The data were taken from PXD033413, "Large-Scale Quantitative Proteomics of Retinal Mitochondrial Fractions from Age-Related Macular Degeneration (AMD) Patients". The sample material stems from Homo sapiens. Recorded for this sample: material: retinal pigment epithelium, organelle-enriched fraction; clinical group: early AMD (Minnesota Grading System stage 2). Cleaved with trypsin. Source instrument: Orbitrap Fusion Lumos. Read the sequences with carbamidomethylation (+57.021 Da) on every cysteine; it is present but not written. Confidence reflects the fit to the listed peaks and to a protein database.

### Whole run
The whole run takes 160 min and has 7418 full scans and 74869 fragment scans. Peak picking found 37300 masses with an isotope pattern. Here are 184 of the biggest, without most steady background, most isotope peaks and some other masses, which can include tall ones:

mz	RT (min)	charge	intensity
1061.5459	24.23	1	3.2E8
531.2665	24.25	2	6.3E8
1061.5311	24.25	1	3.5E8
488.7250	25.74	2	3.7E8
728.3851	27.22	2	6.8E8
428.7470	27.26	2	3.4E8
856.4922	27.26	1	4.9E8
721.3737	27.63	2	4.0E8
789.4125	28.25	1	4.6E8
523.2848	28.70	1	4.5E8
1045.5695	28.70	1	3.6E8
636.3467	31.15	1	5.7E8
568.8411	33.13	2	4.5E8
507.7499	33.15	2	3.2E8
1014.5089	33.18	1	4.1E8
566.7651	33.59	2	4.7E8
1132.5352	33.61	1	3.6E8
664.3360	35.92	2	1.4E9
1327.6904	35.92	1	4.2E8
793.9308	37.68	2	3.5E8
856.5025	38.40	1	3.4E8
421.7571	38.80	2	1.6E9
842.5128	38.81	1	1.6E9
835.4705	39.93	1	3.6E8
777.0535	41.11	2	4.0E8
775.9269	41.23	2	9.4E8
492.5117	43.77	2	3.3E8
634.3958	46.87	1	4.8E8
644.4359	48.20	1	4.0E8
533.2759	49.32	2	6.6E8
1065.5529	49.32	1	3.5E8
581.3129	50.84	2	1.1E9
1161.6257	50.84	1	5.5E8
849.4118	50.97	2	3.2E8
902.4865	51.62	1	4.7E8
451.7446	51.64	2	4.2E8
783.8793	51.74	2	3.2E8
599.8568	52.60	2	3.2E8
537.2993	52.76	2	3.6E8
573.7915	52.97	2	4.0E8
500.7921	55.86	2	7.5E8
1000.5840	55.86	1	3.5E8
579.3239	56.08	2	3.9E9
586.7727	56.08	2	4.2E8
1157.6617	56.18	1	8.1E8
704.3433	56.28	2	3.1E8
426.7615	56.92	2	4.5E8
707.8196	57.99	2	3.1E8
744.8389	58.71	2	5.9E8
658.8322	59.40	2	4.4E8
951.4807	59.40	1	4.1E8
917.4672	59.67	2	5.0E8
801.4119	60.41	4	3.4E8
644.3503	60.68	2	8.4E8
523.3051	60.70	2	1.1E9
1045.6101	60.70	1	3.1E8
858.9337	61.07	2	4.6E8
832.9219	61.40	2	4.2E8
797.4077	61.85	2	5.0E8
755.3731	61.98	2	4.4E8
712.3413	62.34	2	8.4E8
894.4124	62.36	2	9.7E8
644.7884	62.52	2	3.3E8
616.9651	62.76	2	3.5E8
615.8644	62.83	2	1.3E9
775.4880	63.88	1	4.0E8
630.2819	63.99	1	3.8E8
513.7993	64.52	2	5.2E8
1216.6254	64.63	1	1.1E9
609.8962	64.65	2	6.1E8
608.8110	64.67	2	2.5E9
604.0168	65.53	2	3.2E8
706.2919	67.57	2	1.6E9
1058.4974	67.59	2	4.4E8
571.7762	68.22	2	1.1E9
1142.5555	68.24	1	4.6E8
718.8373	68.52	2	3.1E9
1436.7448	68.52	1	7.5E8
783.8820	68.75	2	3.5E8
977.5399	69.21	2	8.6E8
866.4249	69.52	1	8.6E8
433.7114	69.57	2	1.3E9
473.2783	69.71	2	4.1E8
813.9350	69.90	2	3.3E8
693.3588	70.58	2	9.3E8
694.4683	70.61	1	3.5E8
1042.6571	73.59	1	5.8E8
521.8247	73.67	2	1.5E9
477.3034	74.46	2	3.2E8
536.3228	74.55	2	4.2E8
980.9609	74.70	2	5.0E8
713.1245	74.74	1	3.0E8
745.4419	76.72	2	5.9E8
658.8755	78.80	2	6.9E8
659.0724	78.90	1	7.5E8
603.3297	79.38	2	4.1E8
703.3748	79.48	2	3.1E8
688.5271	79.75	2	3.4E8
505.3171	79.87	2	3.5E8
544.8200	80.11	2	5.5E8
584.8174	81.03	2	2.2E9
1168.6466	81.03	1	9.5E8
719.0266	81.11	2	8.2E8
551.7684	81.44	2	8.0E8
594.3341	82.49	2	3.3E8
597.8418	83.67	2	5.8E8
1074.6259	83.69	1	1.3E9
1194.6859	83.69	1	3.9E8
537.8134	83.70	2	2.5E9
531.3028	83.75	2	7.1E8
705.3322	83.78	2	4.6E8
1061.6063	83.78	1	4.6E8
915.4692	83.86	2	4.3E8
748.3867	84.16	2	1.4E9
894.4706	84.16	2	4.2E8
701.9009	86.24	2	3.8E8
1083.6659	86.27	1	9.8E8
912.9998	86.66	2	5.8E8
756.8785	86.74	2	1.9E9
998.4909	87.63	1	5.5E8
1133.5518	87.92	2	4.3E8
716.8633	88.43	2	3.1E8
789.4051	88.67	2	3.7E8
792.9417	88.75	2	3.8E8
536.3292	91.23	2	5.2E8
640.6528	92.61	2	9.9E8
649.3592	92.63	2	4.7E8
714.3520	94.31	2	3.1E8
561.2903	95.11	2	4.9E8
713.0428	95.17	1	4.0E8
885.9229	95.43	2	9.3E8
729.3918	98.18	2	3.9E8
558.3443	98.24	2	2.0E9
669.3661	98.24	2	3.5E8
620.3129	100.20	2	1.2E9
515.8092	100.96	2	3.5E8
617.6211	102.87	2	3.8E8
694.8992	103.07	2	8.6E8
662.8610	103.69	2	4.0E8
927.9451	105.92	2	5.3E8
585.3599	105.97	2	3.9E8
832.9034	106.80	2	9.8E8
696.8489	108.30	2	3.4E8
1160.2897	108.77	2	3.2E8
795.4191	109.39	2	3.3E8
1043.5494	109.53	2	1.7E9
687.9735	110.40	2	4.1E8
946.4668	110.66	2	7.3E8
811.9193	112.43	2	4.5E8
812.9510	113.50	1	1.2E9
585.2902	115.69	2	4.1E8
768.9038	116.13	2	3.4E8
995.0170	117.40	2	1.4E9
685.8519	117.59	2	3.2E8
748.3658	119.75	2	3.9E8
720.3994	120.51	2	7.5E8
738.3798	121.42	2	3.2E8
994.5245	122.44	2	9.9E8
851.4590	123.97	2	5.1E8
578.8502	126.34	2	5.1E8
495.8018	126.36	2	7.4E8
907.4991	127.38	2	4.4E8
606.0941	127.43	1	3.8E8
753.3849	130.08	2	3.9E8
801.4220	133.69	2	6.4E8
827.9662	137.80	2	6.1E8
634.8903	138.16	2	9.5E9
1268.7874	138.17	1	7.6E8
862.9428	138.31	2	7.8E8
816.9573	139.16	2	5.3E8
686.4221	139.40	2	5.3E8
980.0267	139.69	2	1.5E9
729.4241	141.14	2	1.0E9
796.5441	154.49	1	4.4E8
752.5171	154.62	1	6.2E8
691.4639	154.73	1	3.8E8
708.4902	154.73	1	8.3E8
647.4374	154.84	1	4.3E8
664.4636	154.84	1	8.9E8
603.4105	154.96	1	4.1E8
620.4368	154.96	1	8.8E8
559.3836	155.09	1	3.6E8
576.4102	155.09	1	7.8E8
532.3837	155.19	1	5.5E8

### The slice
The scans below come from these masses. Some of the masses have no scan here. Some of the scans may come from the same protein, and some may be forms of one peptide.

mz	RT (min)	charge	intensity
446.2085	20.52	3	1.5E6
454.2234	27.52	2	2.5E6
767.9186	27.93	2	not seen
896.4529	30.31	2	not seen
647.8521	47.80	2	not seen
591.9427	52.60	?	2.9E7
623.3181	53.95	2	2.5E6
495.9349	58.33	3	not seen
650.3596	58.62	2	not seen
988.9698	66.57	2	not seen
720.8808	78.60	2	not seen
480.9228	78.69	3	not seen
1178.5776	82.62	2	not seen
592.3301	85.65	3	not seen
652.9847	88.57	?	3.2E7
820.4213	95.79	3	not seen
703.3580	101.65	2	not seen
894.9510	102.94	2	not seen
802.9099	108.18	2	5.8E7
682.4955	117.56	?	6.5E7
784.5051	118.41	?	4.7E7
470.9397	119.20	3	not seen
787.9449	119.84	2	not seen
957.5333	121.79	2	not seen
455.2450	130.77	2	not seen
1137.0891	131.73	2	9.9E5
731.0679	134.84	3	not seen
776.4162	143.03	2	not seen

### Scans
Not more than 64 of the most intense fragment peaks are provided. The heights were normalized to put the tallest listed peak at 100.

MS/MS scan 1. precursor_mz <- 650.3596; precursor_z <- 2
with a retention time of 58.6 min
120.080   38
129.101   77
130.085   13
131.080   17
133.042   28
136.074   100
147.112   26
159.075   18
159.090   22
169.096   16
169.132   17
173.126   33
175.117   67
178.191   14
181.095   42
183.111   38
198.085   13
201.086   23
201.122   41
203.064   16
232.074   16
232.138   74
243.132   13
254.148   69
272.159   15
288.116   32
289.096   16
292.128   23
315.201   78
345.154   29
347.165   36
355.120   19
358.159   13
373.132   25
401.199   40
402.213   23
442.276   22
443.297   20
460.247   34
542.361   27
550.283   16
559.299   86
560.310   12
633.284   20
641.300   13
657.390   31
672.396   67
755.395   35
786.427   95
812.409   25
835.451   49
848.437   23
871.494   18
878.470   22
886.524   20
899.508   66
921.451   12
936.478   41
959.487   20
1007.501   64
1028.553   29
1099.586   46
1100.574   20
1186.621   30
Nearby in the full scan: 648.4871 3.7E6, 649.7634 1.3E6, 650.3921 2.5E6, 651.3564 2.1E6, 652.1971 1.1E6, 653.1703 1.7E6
Top hit: LSAEIEDVKPAK
Certainty: high, 99%
From: NADH dehydrogenase [ubiquinone] 1 alpha subcomplex subunit 9, mitochondrial (NDUFA9, Q16795)
Explained peaks: 129.10 = y1-H2O+; 130.09 = y1-NH3+; 147.11 = y1+; 173.13 = a2+; 183.11 = b2-H2O+; 201.12 = b2+; 254.15 = b3-H2O+; 272.16 = b3+; 288.12 = int(SAE); 315.20 = y3+; 358.16 = int(IED); 401.20 = b4+; 443.30 = y4+; 542.36 = y5+; 657.39 = y6+; 786.43 = y7+; 899.51 = y8+; 1028.55 = y9+; 1099.59 = y10+; 1186.62 = y11+

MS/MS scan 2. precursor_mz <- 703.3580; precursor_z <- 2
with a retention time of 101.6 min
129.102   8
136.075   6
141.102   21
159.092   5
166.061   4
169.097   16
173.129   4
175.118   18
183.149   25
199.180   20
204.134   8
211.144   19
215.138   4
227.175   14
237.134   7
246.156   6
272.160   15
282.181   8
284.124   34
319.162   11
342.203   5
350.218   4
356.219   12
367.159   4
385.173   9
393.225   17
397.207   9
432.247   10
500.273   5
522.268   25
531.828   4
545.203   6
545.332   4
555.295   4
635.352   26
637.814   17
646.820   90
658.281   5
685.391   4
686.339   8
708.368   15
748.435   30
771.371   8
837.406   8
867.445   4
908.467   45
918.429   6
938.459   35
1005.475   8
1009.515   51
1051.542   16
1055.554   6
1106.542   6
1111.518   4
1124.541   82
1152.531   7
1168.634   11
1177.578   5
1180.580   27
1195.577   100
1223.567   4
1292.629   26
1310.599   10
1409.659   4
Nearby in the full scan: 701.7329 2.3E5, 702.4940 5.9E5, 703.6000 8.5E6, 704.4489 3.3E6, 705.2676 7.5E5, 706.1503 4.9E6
Top hit: LPADTCLLEFAR
Certainty: high, 99%
From: Lysophosphatidylcholine acyltransferase 1 (LPCAT1, Q8NF37)
Explained peaks: 141.10 = int(PA-CO); 169.10 = int(PA); 175.12 = y1+; 183.15 = a2+; 211.14 = b2+; 246.16 = y2+; 282.18 = b3+; 284.12 = int(PAD); 385.17 = int(PADT); 393.23 = y3+; 397.21 = b4+; 522.27 = y4+; 545.20 = int(PADTC); 635.35 = y5+; 637.81 = y11-H2O++; 646.82 = y11++; 658.28 = b6+; 748.44 = y6+; 771.37 = b7+; 908.47 = y7+; 1009.52 = y8+; 1124.54 = y9+; 1177.58 = y10-H2O+; 1195.58 = y10+; 1292.63 = y11+
Probably co-isolated: LLEITEGSEFLR [z=2] - 227.18 = b2+; 356.22 = b3+; 708.37 = y6+; 837.41 = y7+; 938.46 = y8+; 1051.54 = y9+; 1180.58 = y10+

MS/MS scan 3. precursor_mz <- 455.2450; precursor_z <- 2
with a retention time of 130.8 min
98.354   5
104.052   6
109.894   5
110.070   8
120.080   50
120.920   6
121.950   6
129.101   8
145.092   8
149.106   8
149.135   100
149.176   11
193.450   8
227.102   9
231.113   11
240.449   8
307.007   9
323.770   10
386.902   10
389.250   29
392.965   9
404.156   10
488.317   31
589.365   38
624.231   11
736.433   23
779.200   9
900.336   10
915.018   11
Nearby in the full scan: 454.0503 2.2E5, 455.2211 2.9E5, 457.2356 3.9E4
Top hit: (ac)-MFTVLTR
Certainty: high, 99%
From: Ectonucleoside triphosphate diphosphohydrolase 3 (ENTPD3, O75355)
Explained peaks: 104.05 = imm M; 120.08 = imm F; 389.25 = y3+; 488.32 = y4+; 589.37 = y5+; 736.43 = y6+

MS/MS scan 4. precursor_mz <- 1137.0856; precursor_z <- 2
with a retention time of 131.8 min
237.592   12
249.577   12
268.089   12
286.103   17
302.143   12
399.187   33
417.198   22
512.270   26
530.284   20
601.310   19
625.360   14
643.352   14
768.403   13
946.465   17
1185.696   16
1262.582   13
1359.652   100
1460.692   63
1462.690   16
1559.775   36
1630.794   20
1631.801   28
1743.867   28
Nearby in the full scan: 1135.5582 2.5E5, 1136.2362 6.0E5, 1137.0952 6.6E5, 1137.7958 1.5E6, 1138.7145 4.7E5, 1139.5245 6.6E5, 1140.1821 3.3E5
Top hit: ESSLILAVTPANMDLANSDALK
Certainty: fairly high, 90%
From: Dynamin-2 (DNM2, P50570)
Explained peaks: 286.10 = b3-H2O+; 399.19 = b4-H2O+; 417.20 = b4+; 512.27 = b5-H2O+; 530.28 = b5+; 625.36 = b6-H2O+; 643.35 = b6+; 946.47 = y9+; 1262.58 = y12+; 1359.65 = y13+; 1460.69 = y14+; 1559.78 = y15+; 1630.79 = y16+; 1631.80 = y16+ M+1; 1743.87 = y17+

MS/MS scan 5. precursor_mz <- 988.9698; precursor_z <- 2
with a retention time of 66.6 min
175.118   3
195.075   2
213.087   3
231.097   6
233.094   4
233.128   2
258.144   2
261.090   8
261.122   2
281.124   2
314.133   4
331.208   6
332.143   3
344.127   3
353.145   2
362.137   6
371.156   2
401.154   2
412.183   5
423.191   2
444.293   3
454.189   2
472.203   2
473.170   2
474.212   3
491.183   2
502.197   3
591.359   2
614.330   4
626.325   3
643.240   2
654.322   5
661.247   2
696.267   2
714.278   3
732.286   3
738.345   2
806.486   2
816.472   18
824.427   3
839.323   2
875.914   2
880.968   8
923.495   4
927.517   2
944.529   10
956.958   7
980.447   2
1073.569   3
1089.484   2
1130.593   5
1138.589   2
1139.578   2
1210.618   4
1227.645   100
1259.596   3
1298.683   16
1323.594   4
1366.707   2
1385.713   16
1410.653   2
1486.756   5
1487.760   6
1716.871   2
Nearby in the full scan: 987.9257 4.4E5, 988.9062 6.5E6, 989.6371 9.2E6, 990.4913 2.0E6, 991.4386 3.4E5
Top hit: METETSAPGEQPQFLGVR
Certainty: high, 99%
From: Electrogenic sodium bicarbonate cotransporter 4 (SLC4A5, Q9BY07)
Explained peaks: 175.12 = y1+; 213.09 = int(ET-H2O); 231.10 = int(ET); 233.09 = a2+; 261.09 = b2+; 314.13 = int(TET-H2O); 331.21 = y3+; 332.14 = int(TET); 344.13 = b3-H2O+; 362.14 = b3+; 412.18 = int(PGEQ); 444.29 = y4+; 473.17 = b4-H2O+; 491.18 = b4+; 591.36 = y5+; 614.33 = y11++; 661.25 = b6-H2O+; 732.29 = b7-H2O+; 816.47 = y7+; 944.53 = y8+; 1073.57 = y9+; 1130.59 = y10+; 1210.62 = y11-NH3+; 1227.65 = y11+; 1298.68 = y12+; 1385.71 = y13+; 1486.76 = y14+; 1487.76 = y14+ M+1

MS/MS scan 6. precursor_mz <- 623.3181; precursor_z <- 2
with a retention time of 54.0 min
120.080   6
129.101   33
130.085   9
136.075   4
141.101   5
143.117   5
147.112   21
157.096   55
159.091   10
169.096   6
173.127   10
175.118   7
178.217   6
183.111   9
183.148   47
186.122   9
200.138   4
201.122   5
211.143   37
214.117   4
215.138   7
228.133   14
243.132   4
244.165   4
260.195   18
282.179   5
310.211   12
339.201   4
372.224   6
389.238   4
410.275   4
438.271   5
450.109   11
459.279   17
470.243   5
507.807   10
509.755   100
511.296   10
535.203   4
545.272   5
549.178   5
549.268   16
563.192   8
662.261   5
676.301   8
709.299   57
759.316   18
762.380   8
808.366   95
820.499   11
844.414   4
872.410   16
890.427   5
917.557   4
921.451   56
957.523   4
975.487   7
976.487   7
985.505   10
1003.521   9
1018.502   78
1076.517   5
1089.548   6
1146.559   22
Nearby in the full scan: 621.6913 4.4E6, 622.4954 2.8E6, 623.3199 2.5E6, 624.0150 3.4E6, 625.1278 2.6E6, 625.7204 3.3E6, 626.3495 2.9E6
Top hit: VGAPLVCCEIK
Certainty: high, 99%
From: Fatty acid CoA ligase Acsl3 (ACSL3, O95573)
Explained peaks: 129.10 = a2+; 130.09 = y1-NH3+; 141.10 = int(AP-CO); 147.11 = y1+; 157.10 = b2+; 169.10 = int(AP); 183.15 = int(PL-CO); 200.14 = a3+; 211.14 = int(PL); 215.14 = int(EI-CO); 228.13 = b3+; 243.13 = int(EI); 260.20 = y2+; 282.18 = int(APL); 310.21 = int(PLV); 339.20 = int(GAPL); 389.24 = y3+; 410.28 = a5+; 438.27 = b5+; 450.11 = int(CCE); 470.24 = int(PLVC); 509.76 = y8++; 545.27 = y9++; 549.18 = int(VCCE); 549.27 = y4+; 563.19 = int(CCEI); 709.30 = y5+; 759.32 = int(PLVCCE); 808.37 = y6+; 921.45 = y7+; 1018.50 = y8+; 1089.55 = y9+; 1146.56 = y10+

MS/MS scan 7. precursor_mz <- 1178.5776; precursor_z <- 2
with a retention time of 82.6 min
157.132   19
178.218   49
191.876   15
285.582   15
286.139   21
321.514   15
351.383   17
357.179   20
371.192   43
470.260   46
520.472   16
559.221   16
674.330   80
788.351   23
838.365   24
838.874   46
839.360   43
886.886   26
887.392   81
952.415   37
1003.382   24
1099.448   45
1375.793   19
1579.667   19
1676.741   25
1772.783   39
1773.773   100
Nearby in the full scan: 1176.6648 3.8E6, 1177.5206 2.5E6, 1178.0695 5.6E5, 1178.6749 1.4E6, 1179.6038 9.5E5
Top hit: no peptide assigned

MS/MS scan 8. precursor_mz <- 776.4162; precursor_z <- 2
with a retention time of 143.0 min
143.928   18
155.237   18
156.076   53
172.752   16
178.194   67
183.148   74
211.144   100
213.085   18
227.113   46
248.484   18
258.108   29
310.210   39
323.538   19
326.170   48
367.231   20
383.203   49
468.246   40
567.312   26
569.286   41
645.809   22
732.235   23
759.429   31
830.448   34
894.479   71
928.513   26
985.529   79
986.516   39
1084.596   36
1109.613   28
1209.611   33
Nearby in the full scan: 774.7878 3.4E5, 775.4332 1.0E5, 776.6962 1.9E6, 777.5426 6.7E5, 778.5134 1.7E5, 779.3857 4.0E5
Top hit: AADPLVGVFLWGVAH
Certainty: high, 99%
From: Phosphatidylinositol 5-phosphate 4-kinase type-2 gamma (PIP4K2C, Q8TBX8)
Explained peaks: 156.08 = y1+; 227.11 = y2+; 258.11 = b3+; 326.17 = int(DPL); 367.23 = int(PLVG); 383.20 = y4+; 468.25 = b5+; 567.31 = b6+; 569.29 = y5+; 928.51 = y8+; 985.53 = y9+; 1084.60 = y10+

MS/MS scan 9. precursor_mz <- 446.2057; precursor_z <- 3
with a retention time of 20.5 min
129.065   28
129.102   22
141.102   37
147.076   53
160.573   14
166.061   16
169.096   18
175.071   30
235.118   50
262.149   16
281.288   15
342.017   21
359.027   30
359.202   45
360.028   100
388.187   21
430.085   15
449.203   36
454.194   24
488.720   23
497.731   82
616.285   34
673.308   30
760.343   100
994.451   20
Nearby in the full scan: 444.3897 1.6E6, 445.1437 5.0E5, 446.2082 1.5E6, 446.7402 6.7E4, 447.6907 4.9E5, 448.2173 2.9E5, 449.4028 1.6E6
Top hit: SSPAPHSGPCPSR
Certainty: high, 99%
From: Proline-rich protein 5 (PRR5, P85299)
Explained peaks: 141.10 = int(PA-CO); 147.08 = a2+; 169.10 = int(PA); 175.07 = b2+; 235.12 = int(PH); 262.15 = y2+; 359.20 = y3+; 388.19 = y11+++; 449.20 = y8++; 488.72 = y9-H2O++; 497.73 = y9++; 616.29 = y5+; 673.31 = y6+; 760.34 = y7+; 994.45 = y9+

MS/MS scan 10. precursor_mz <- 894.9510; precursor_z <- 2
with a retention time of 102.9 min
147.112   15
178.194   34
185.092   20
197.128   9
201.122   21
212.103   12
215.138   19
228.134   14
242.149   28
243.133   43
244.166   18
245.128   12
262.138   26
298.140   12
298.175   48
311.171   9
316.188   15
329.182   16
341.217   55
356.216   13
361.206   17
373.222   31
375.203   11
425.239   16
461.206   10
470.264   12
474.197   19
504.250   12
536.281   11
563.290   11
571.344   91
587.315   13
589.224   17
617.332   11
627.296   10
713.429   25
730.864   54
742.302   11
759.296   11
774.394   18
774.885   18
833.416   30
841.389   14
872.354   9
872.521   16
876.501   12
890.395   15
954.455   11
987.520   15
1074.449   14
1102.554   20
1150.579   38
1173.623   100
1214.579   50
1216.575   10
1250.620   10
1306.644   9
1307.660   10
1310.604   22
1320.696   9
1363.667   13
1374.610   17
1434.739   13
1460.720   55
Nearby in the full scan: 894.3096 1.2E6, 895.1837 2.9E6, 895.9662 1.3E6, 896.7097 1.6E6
Top hit: GALSPGGFDDSTLPLVDK
Certainty: high, 99%
From: Splicing regulator ARVCF (ARVCF, O00192)
Explained peaks: 147.11 = y1+; 212.10 = int(PGG); 242.15 = b3+; 262.14 = y2+; 298.18 = int(LSP); 311.17 = b4-H2O+; 329.18 = b4+; 361.21 = y3+; 425.24 = int(PLVD); 474.20 = int(PGGFD); 571.34 = y5+; 589.22 = int(PGGFDD); 730.86 = y14++; 987.52 = y9+; 1102.55 = y10+; 1306.64 = y12+; 1363.67 = y13+; 1460.72 = y14+
Probably co-isolated: IEINFPAEYPFKPPK [z=2] - 243.13 = b2+; 244.17 = y2+; 341.22 = y3+; 356.22 = b3+; 713.43 = y6+; 1173.62 = y10+; 1320.70 = y11+; 1434.74 = y12+

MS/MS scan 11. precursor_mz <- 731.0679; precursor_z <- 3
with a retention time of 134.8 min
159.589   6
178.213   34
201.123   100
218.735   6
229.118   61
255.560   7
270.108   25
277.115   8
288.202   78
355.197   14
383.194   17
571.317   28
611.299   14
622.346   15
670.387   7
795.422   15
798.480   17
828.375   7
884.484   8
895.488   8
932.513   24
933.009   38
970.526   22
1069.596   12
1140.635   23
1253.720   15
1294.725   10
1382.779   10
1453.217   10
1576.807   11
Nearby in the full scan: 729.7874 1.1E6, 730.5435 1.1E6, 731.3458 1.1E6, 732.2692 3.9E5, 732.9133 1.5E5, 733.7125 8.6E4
Top hit: DIVPGDIVEIAVGDKVPADIR
Certainty: high, 99%
From: Sarcoplasmic/endoplasmic reticulum calcium ATPase 2 (ATP2A2, P16615)
Explained peaks: 201.12 = a2+; 229.12 = b2+; 270.11 = int(PGD); 288.20 = y2+; 383.19 = int(PGDI); 571.32 = y5+; 611.30 = int(PGDIVE); 670.39 = y6+; 798.48 = y7+; 895.49 = y8-H2O+; 932.51 = y18++; 933.01 = y18++ M+1; 970.53 = y9+; 1069.60 = y10+; 1140.64 = y11+; 1253.72 = y12+

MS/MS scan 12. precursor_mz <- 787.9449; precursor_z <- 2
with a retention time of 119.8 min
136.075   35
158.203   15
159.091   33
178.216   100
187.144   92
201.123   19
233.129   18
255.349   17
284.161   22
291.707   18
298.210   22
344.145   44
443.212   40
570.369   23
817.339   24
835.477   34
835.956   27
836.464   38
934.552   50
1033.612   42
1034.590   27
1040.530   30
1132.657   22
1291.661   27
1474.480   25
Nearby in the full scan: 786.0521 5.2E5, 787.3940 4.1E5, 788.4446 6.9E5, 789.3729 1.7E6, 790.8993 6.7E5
Top hit: DLDVVVVSVAGAFRK
Certainty: fairly high, 90%
From: Atlastin-3 (ATL3, Q6DD88)
Explained peaks: 201.12 = a2+; 298.21 = int(VVV); 344.15 = b3+; 443.21 = b4+; 835.48 = y8+; 934.55 = y9+; 1033.61 = y10+

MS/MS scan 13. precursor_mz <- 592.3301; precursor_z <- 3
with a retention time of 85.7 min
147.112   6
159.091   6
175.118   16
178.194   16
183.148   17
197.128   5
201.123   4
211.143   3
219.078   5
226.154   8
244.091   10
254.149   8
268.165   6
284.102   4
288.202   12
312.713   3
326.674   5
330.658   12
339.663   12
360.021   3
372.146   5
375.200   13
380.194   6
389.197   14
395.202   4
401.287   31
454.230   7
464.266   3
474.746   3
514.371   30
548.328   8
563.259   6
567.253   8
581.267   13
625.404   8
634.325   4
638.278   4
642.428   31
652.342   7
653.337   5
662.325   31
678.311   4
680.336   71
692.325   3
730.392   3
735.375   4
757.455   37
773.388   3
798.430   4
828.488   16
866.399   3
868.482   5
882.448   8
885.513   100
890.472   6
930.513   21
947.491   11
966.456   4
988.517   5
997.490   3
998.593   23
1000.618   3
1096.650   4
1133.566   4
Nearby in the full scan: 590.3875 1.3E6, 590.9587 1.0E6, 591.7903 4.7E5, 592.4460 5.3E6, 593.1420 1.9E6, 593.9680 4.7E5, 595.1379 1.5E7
Top hit: LDGHGTVPLGADQILLR
Certainty: high, 99%
From: Phospholipid-transporting ATPase IA (ATP8A1, Q9Y2Q0)
Explained peaks: 175.12 = y1+; 183.15 = int(PL-CO); 197.13 = int(VP); 201.12 = a2+; 211.14 = int(PL); 244.09 = int(DQ); 268.17 = int(PLG); 288.20 = y2+; 380.19 = b8-H2O++; 389.20 = b8++; 395.20 = int(HGTV); 401.29 = y3+; 454.23 = int(PLGAD); 514.37 = y4+; 548.33 = y10++; 563.26 = b6-H2O+; 581.27 = b6+; 625.40 = y5-NH3+; 642.43 = y5+; 652.34 = a7+; 662.33 = b7-H2O+; 680.34 = b7+; 757.46 = y6+; 828.49 = y7+; 868.48 = y8-NH3+; 885.51 = y8+; 890.47 = b9+; 947.49 = b10+; 998.59 = y9+; 1133.57 = b12+

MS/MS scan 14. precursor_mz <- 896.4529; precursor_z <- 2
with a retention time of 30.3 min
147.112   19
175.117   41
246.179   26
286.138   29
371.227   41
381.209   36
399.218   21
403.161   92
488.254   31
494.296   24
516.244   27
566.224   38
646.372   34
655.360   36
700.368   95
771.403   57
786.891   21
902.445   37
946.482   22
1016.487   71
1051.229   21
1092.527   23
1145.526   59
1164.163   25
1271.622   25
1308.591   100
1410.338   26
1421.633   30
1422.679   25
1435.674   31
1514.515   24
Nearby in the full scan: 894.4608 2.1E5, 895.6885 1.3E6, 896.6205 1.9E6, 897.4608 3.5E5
Top hit: LKEIYENMAPGENKR
Certainty: high, 99%
From: 26S proteasome non-ATPase regulatory subunit 2 (PSMD2, Q13200)
Explained peaks: 175.12 = y1+; 371.23 = b3+; 700.37 = y6+; 771.40 = y7+; 902.45 = y8+; 1016.49 = y9+; 1092.53 = b9+; 1145.53 = y10+; 1308.59 = y11+

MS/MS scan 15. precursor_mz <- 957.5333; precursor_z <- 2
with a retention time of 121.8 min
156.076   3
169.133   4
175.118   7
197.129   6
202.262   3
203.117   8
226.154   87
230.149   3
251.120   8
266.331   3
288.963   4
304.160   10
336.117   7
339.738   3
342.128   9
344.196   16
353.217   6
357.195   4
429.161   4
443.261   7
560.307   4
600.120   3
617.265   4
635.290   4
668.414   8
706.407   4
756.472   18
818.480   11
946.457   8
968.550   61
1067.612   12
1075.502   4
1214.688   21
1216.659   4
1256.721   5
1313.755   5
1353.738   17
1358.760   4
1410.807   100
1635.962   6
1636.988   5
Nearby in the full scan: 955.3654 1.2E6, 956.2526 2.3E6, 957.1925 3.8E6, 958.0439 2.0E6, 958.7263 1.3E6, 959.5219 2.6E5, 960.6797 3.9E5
Top hit: FMPKPVFVPDVALIANR
Certainty: high, 99%
From: Protein O-linked-mannose beta-1,4-N-acetylglucosaminyltransferase 2 (POMGNT2, Q8NAT1)
Explained peaks: 169.13 = int(PV-CO); 175.12 = y1+; 197.13 = int(PV); 226.15 = int(PK); 251.12 = a2+; 344.20 = int(PVF); 357.20 = int(MPK); 443.26 = int(PVFV); 668.41 = int(PKPVFV); 756.47 = y7+; 818.48 = y15++; 968.55 = y9+; 1067.61 = y10+; 1214.69 = y11+; 1313.76 = y12+; 1410.81 = y13+; 1635.96 = y15+

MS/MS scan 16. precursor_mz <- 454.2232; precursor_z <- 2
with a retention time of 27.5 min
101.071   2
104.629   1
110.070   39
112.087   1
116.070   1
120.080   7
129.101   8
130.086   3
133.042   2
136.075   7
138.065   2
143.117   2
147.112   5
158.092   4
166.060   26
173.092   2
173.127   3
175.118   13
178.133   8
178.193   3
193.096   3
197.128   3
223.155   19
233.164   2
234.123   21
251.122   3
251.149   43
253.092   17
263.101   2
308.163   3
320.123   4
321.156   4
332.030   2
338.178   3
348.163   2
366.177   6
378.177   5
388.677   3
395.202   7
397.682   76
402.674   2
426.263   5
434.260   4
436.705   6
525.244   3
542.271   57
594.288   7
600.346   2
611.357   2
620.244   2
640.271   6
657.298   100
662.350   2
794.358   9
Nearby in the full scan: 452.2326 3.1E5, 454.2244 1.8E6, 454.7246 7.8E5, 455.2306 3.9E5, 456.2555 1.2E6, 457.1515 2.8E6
Top hit: LHDFGYR
Certainty: high, 99%
From: Nicotinamide phosphoribosyltransferase (NAMPT, P43490)
Explained peaks: 110.07 = imm H; 112.09 = imm R-NH3; 120.08 = imm F; 136.08 = imm Y; 158.09 = y1-NH3+; 175.12 = y1+; 223.16 = a2+; 251.15 = b2+; 253.09 = int(HD); 263.10 = int(DF); 320.12 = int(DFG); 321.16 = y2-NH3+; 338.18 = y2+; 348.16 = b3-H2O+; 366.18 = b3+; 378.18 = y3-NH3+; 388.68 = y6-H2O++; 395.20 = y3+; 397.68 = y6++; 525.24 = y4-NH3+; 542.27 = y4+; 640.27 = y5-NH3+; 657.30 = y5+; 794.36 = y6+

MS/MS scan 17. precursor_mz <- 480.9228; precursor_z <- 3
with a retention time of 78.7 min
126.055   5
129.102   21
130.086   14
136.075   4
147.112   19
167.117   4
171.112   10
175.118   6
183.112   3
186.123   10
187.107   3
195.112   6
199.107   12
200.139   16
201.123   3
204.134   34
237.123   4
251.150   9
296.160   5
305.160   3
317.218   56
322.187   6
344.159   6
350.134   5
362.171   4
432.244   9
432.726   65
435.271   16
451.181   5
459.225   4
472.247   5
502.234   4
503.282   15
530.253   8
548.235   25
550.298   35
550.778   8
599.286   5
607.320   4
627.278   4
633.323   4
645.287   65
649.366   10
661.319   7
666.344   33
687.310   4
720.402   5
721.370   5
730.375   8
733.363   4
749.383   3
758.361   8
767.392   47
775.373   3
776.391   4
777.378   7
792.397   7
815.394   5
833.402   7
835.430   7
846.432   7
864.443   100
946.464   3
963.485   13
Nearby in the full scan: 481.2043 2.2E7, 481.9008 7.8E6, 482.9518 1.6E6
Top hit: NLLHQDAVDLFR
Certainty: high, 99%
From: Synaptojanin-2-binding protein (SYNJ2BP, P57105)
Explained peaks: 175.12 = y1+; 200.14 = a2+; 305.16 = y2-NH3+; 322.19 = y2+; 435.27 = y3+; 550.30 = y4+; 550.78 = y9++; 607.32 = y10++; 649.37 = y5+; 720.40 = y6+; 775.37 = b7-NH3+; 792.40 = b7+; 835.43 = y7+; 946.46 = y8-NH3+; 963.49 = y8+

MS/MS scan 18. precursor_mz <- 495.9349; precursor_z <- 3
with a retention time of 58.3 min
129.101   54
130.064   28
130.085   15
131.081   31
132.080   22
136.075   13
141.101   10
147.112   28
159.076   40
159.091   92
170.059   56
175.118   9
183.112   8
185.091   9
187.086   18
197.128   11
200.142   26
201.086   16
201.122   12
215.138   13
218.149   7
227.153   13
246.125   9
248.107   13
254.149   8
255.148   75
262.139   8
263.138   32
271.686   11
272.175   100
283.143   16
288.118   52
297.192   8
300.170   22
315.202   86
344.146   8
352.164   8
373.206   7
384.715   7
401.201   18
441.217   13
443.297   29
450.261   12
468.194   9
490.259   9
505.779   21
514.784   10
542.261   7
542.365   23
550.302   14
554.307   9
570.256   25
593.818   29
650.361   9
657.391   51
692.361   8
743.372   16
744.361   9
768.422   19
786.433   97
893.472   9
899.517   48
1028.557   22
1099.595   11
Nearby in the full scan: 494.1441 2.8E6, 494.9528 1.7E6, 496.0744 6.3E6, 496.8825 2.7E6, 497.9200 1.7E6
Relative to scan 1, the neutral mass is about 186.08 Da heavier. Recurring here: that scan's y3+, y4+, y5+, y6+, y7+, y8+, y9+ and y10+.
Top hit: WLSAEIEDVKPAK
Certainty: high, 99%
From: NADH dehydrogenase [ubiquinone] 1 alpha subcomplex subunit 9, mitochondrial (NDUFA9, Q16795)
Explained peaks: 129.10 = y1-H2O+; 130.09 = y1-NH3+; 131.08 = int(SA-CO); 147.11 = y1+; 159.08 = int(SA); 159.09 = imm W; 201.09 = int(AE); 201.12 = y2-NH3+; 218.15 = y2+; 271.69 = y5++; 272.18 = a2+; 288.12 = int(SAE); 297.19 = y3-H2O+; 300.17 = b2+; 315.20 = y3+; 344.15 = int(EDV); 384.72 = y7-H2O++; 401.20 = int(LSAE); 443.30 = y4+; 450.26 = y8++; 490.26 = parent-NH3+++; 505.78 = y9-H2O++; 514.78 = y9++; 542.37 = y5+; 550.30 = y10++; 593.82 = y11++; 650.36 = y12++; 657.39 = y6+; 768.42 = y7-H2O+; 786.43 = y7+; 899.52 = y8+; 1028.56 = y9+; 1099.60 = y10+

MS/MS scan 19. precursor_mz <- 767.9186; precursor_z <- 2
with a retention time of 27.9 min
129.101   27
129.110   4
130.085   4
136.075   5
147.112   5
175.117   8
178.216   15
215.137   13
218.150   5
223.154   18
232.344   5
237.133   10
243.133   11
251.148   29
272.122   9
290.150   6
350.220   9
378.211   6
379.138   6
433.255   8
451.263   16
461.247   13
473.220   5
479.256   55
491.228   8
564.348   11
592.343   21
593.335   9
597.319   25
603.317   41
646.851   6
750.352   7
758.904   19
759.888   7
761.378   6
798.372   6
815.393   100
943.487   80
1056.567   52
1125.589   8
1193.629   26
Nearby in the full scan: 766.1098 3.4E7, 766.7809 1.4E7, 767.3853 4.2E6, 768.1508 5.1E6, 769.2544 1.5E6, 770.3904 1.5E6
Top hit: ELVHIKPDQSNVR
Certainty: high, 99%
From: Solute carrier family 12 member 4 (SLC12A4, Q9UP95)
Explained peaks: 175.12 = y1+; 215.14 = a2+; 223.15 = int(HI-CO); 237.13 = int(VH); 243.13 = b2+; 251.15 = int(HI); 451.26 = a4+; 461.25 = b4-H2O+; 479.26 = b4+; 564.35 = a5+; 592.34 = b5+; 597.32 = y10++; 603.32 = y5+; 646.85 = y11++; 758.90 = parent-H2O++; 798.37 = y7-NH3+; 815.39 = y7+; 943.49 = y8+; 1056.57 = y9+; 1193.63 = y10+

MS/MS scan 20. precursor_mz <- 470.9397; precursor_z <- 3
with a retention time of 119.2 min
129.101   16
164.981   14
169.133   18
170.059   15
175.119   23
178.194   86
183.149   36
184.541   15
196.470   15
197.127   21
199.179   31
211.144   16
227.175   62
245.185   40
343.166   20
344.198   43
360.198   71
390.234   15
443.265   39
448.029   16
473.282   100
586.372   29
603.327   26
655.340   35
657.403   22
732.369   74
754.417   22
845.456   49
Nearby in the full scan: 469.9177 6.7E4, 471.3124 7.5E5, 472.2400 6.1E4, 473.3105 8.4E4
Top hit: PVFVPDVALIANR
Certainty: high, 99%
From: Protein O-linked-mannose beta-1,4-N-acetylglucosaminyltransferase 2 (POMGNT2, Q8NAT1)
Explained peaks: 169.13 = a2+; 175.12 = y1+; 197.13 = b2+; 199.18 = int(LI-CO); 227.18 = int(LI); 343.17 = y3-NH3+; 344.20 = b3+; 360.20 = y3+; 443.27 = b4+; 473.28 = y4+; 586.37 = y5+; 655.34 = b6+; 657.40 = y6+; 754.42 = b7+

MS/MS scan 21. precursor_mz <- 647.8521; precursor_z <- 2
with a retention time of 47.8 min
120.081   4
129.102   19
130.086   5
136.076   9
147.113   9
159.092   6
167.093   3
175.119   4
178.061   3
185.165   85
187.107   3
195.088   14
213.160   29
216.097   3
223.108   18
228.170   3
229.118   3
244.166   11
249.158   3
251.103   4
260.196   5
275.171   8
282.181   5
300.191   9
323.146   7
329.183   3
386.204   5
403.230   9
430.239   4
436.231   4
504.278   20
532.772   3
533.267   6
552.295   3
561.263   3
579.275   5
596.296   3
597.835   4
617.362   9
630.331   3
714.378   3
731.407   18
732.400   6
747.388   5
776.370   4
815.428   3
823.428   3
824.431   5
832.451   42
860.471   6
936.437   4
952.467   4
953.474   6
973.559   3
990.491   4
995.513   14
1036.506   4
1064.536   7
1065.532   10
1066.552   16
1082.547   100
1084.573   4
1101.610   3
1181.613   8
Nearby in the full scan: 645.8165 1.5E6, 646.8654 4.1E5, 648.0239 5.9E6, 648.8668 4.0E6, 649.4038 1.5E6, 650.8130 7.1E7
Top hit: LVSYTNLTQGAK
Certainty: high, 99%
From: Solute carrier family 12 member 4 (SLC12A4, Q9UP95)
Explained peaks: 129.10 = y1-H2O+; 130.09 = y1-NH3+; 136.08 = imm Y; 147.11 = y1+; 185.17 = a2+; 187.11 = int(VS); 213.16 = b2+; 216.10 = int(TN); 223.11 = int(SY-CO); 251.10 = int(SY); 275.17 = y3+; 282.18 = b3-H2O+; 300.19 = b3+; 329.18 = int(TNL); 386.20 = y4-NH3+; 403.23 = y4+; 504.28 = y5+; 532.77 = y10-H2O++; 533.27 = y10-NH3++; 617.36 = y6+; 714.38 = y7-NH3+; 731.41 = y7+; 815.43 = y8-NH3+; 832.45 = y8+; 995.51 = y9+; 1064.54 = y10-H2O+; 1082.55 = y10+; 1181.61 = y11+
Probably co-isolated: GHQLLSADVDIK [z=2] - 195.09 = b2+; 260.20 = y2+; 323.15 = b3+; 436.23 = b4+; 747.39 = y7+; 860.47 = y8+; 973.56 = y9+; 1036.51 = b10+; 1101.61 = y10+

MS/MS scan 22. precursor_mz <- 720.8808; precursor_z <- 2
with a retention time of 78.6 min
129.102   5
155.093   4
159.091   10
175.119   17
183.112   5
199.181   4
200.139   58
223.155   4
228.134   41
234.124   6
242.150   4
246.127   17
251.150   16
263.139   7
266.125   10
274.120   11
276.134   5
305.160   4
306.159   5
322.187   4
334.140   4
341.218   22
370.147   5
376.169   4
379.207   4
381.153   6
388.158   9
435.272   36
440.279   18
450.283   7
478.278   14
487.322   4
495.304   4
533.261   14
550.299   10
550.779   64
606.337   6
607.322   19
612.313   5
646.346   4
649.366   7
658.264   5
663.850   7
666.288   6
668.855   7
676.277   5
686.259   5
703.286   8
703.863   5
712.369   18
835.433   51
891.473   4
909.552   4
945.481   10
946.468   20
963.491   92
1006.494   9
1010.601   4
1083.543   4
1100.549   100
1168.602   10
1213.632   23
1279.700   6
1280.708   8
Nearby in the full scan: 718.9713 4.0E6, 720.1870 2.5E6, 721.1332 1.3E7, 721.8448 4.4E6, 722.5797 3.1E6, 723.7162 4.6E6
The same neutral mass as scan 17, in a different charge state and at about the same time. Shared peaks include scan 17's y2+, y3+, y4+, y5+, y7+, y8+, y9++ and y10++.
Top hit: NLLHQDAVDLFR
Certainty: high, 99%
From: Synaptojanin-2-binding protein (SYNJ2BP, P57105)
Explained peaks: 175.12 = y1+; 200.14 = a2+; 223.16 = int(LH-CO); 228.13 = b2+; 251.15 = int(LH); 266.13 = int(HQ); 305.16 = y2-NH3+; 322.19 = y2+; 341.22 = b3+; 379.21 = int(LHQ); 381.15 = int(HQD); 435.27 = y3+; 450.28 = a4+; 478.28 = b4+; 550.30 = y4+; 550.78 = y9++; 606.34 = b5+; 607.32 = y10++; 649.37 = y5+; 712.37 = parent-NH3++; 835.43 = y7+; 891.47 = b8+; 945.48 = y8-H2O+; 946.47 = y8-NH3+; 963.49 = y8+; 1006.49 = b9+; 1100.55 = y9+; 1213.63 = y10+

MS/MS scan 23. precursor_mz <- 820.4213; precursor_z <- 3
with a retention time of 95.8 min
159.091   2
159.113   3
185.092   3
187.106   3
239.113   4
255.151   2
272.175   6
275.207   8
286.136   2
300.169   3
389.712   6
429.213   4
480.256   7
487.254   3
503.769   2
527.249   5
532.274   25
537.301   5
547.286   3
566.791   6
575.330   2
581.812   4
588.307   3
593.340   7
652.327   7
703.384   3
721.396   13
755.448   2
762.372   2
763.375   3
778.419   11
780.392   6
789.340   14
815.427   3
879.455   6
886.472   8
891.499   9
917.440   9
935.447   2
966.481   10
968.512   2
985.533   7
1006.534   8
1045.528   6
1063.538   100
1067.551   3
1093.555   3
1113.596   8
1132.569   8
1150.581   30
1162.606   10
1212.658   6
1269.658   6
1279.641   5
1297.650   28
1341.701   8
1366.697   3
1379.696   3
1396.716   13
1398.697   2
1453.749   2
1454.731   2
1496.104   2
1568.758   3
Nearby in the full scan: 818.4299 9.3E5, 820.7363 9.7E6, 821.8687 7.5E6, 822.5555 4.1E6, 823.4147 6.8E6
Top hit: HTLQLQGLDSGFVPSVQDFDKK
Certainty: high, 99%
From: Oxysterol-binding protein-related protein 9 (OSBPL9, Q96SU4)
Explained peaks: 185.09 = int(PS); 187.11 = y3-NH3++; 239.11 = b2+; 275.21 = y2+; 389.71 = b7++; 480.26 = b4+; 503.77 = b9++; 532.27 = y9++; 537.30 = y4+; 547.29 = b10++; 566.79 = b11-H2O++; 575.33 = b5-H2O+; 581.81 = y10++; 593.34 = b5+; 652.33 = y5+; 703.38 = b6-H2O+; 721.40 = b6+; 762.37 = y6-H2O+; 778.42 = b7+; 780.39 = y6+; 879.46 = y7+; 891.50 = b8+; 966.48 = y8+; 1006.53 = b9+; 1045.53 = y9-H2O+; 1063.54 = y9+; 1093.56 = b10+; 1132.57 = b11-H2O+; 1150.58 = b11+; 1162.61 = y10+; 1269.66 = a12+; 1279.64 = b12-H2O+; 1297.65 = b12+; 1366.70 = y12+; 1379.70 = b13-NH3+; 1396.72 = b13+; 1568.76 = y14+

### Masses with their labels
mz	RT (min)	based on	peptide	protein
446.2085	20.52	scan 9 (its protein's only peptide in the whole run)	SSPAPHSGPCPSR	PRR5 (rests on one peptide)
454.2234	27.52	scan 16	LHDFGYR	NAMPT
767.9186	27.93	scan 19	ELVHIKPDQSNVR	SLC12A4
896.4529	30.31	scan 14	LKEIYENMAPGENKR	PSMD2
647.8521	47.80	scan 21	LVSYTNLTQGAK	SLC12A4
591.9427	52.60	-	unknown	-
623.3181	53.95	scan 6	VGAPLVCCEIK	ACSL3
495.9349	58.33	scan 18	WLSAEIEDVKPAK	NDUFA9
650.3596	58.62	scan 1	LSAEIEDVKPAK	NDUFA9
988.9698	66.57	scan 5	METETSAPGEQPQFLGVR	SLC4A5
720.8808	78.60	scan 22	NLLHQDAVDLFR	SYNJ2BP
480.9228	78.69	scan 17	NLLHQDAVDLFR	SYNJ2BP
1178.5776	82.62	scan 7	unknown	-
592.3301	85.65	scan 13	LDGHGTVPLGADQILLR	ATP8A1
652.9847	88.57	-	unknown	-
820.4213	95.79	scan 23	HTLQLQGLDSGFVPSVQDFDKK	OSBPL9
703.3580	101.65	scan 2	LPADTCLLEFAR	LPCAT1
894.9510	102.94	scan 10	GALSPGGFDDSTLPLVDK	ARVCF
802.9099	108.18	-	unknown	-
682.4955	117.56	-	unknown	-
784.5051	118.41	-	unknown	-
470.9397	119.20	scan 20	PVFVPDVALIANR	POMGNT2
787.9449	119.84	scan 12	DLDVVVVSVAGAFRK	ATL3
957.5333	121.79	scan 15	FMPKPVFVPDVALIANR	POMGNT2
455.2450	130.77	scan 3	(ac)-MFTVLTR	ENTPD3
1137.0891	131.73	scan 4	ESSLILAVTPANMDLANSDALK	DNM2
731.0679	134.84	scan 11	DIVPGDIVEIAVGDKVPADIR	ATP2A2
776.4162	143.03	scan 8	AADPLVGVFLWGVAH	PIP4K2C

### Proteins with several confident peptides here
- Scans 1 and 18: 2 peptides of NADH dehydrogenase [ubiquinone] 1 alpha subcomplex subunit 9, mitochondrial (NDUFA9, Q16795). These scans cover residues 361-373 of its 377 residues.
- Scans 15 and 20: 2 peptides of Protein O-linked-mannose beta-1,4-N-acetylglucosaminyltransferase 2 (POMGNT2, Q8NAT1). These scans cover residues 142-158 of its 580 residues.
- Scans 19 and 21: 2 peptides of Solute carrier family 12 member 4 (SLC12A4, Q9UP95). These scans cover residues 86-97 and 1005-1017 of its 1085 residues.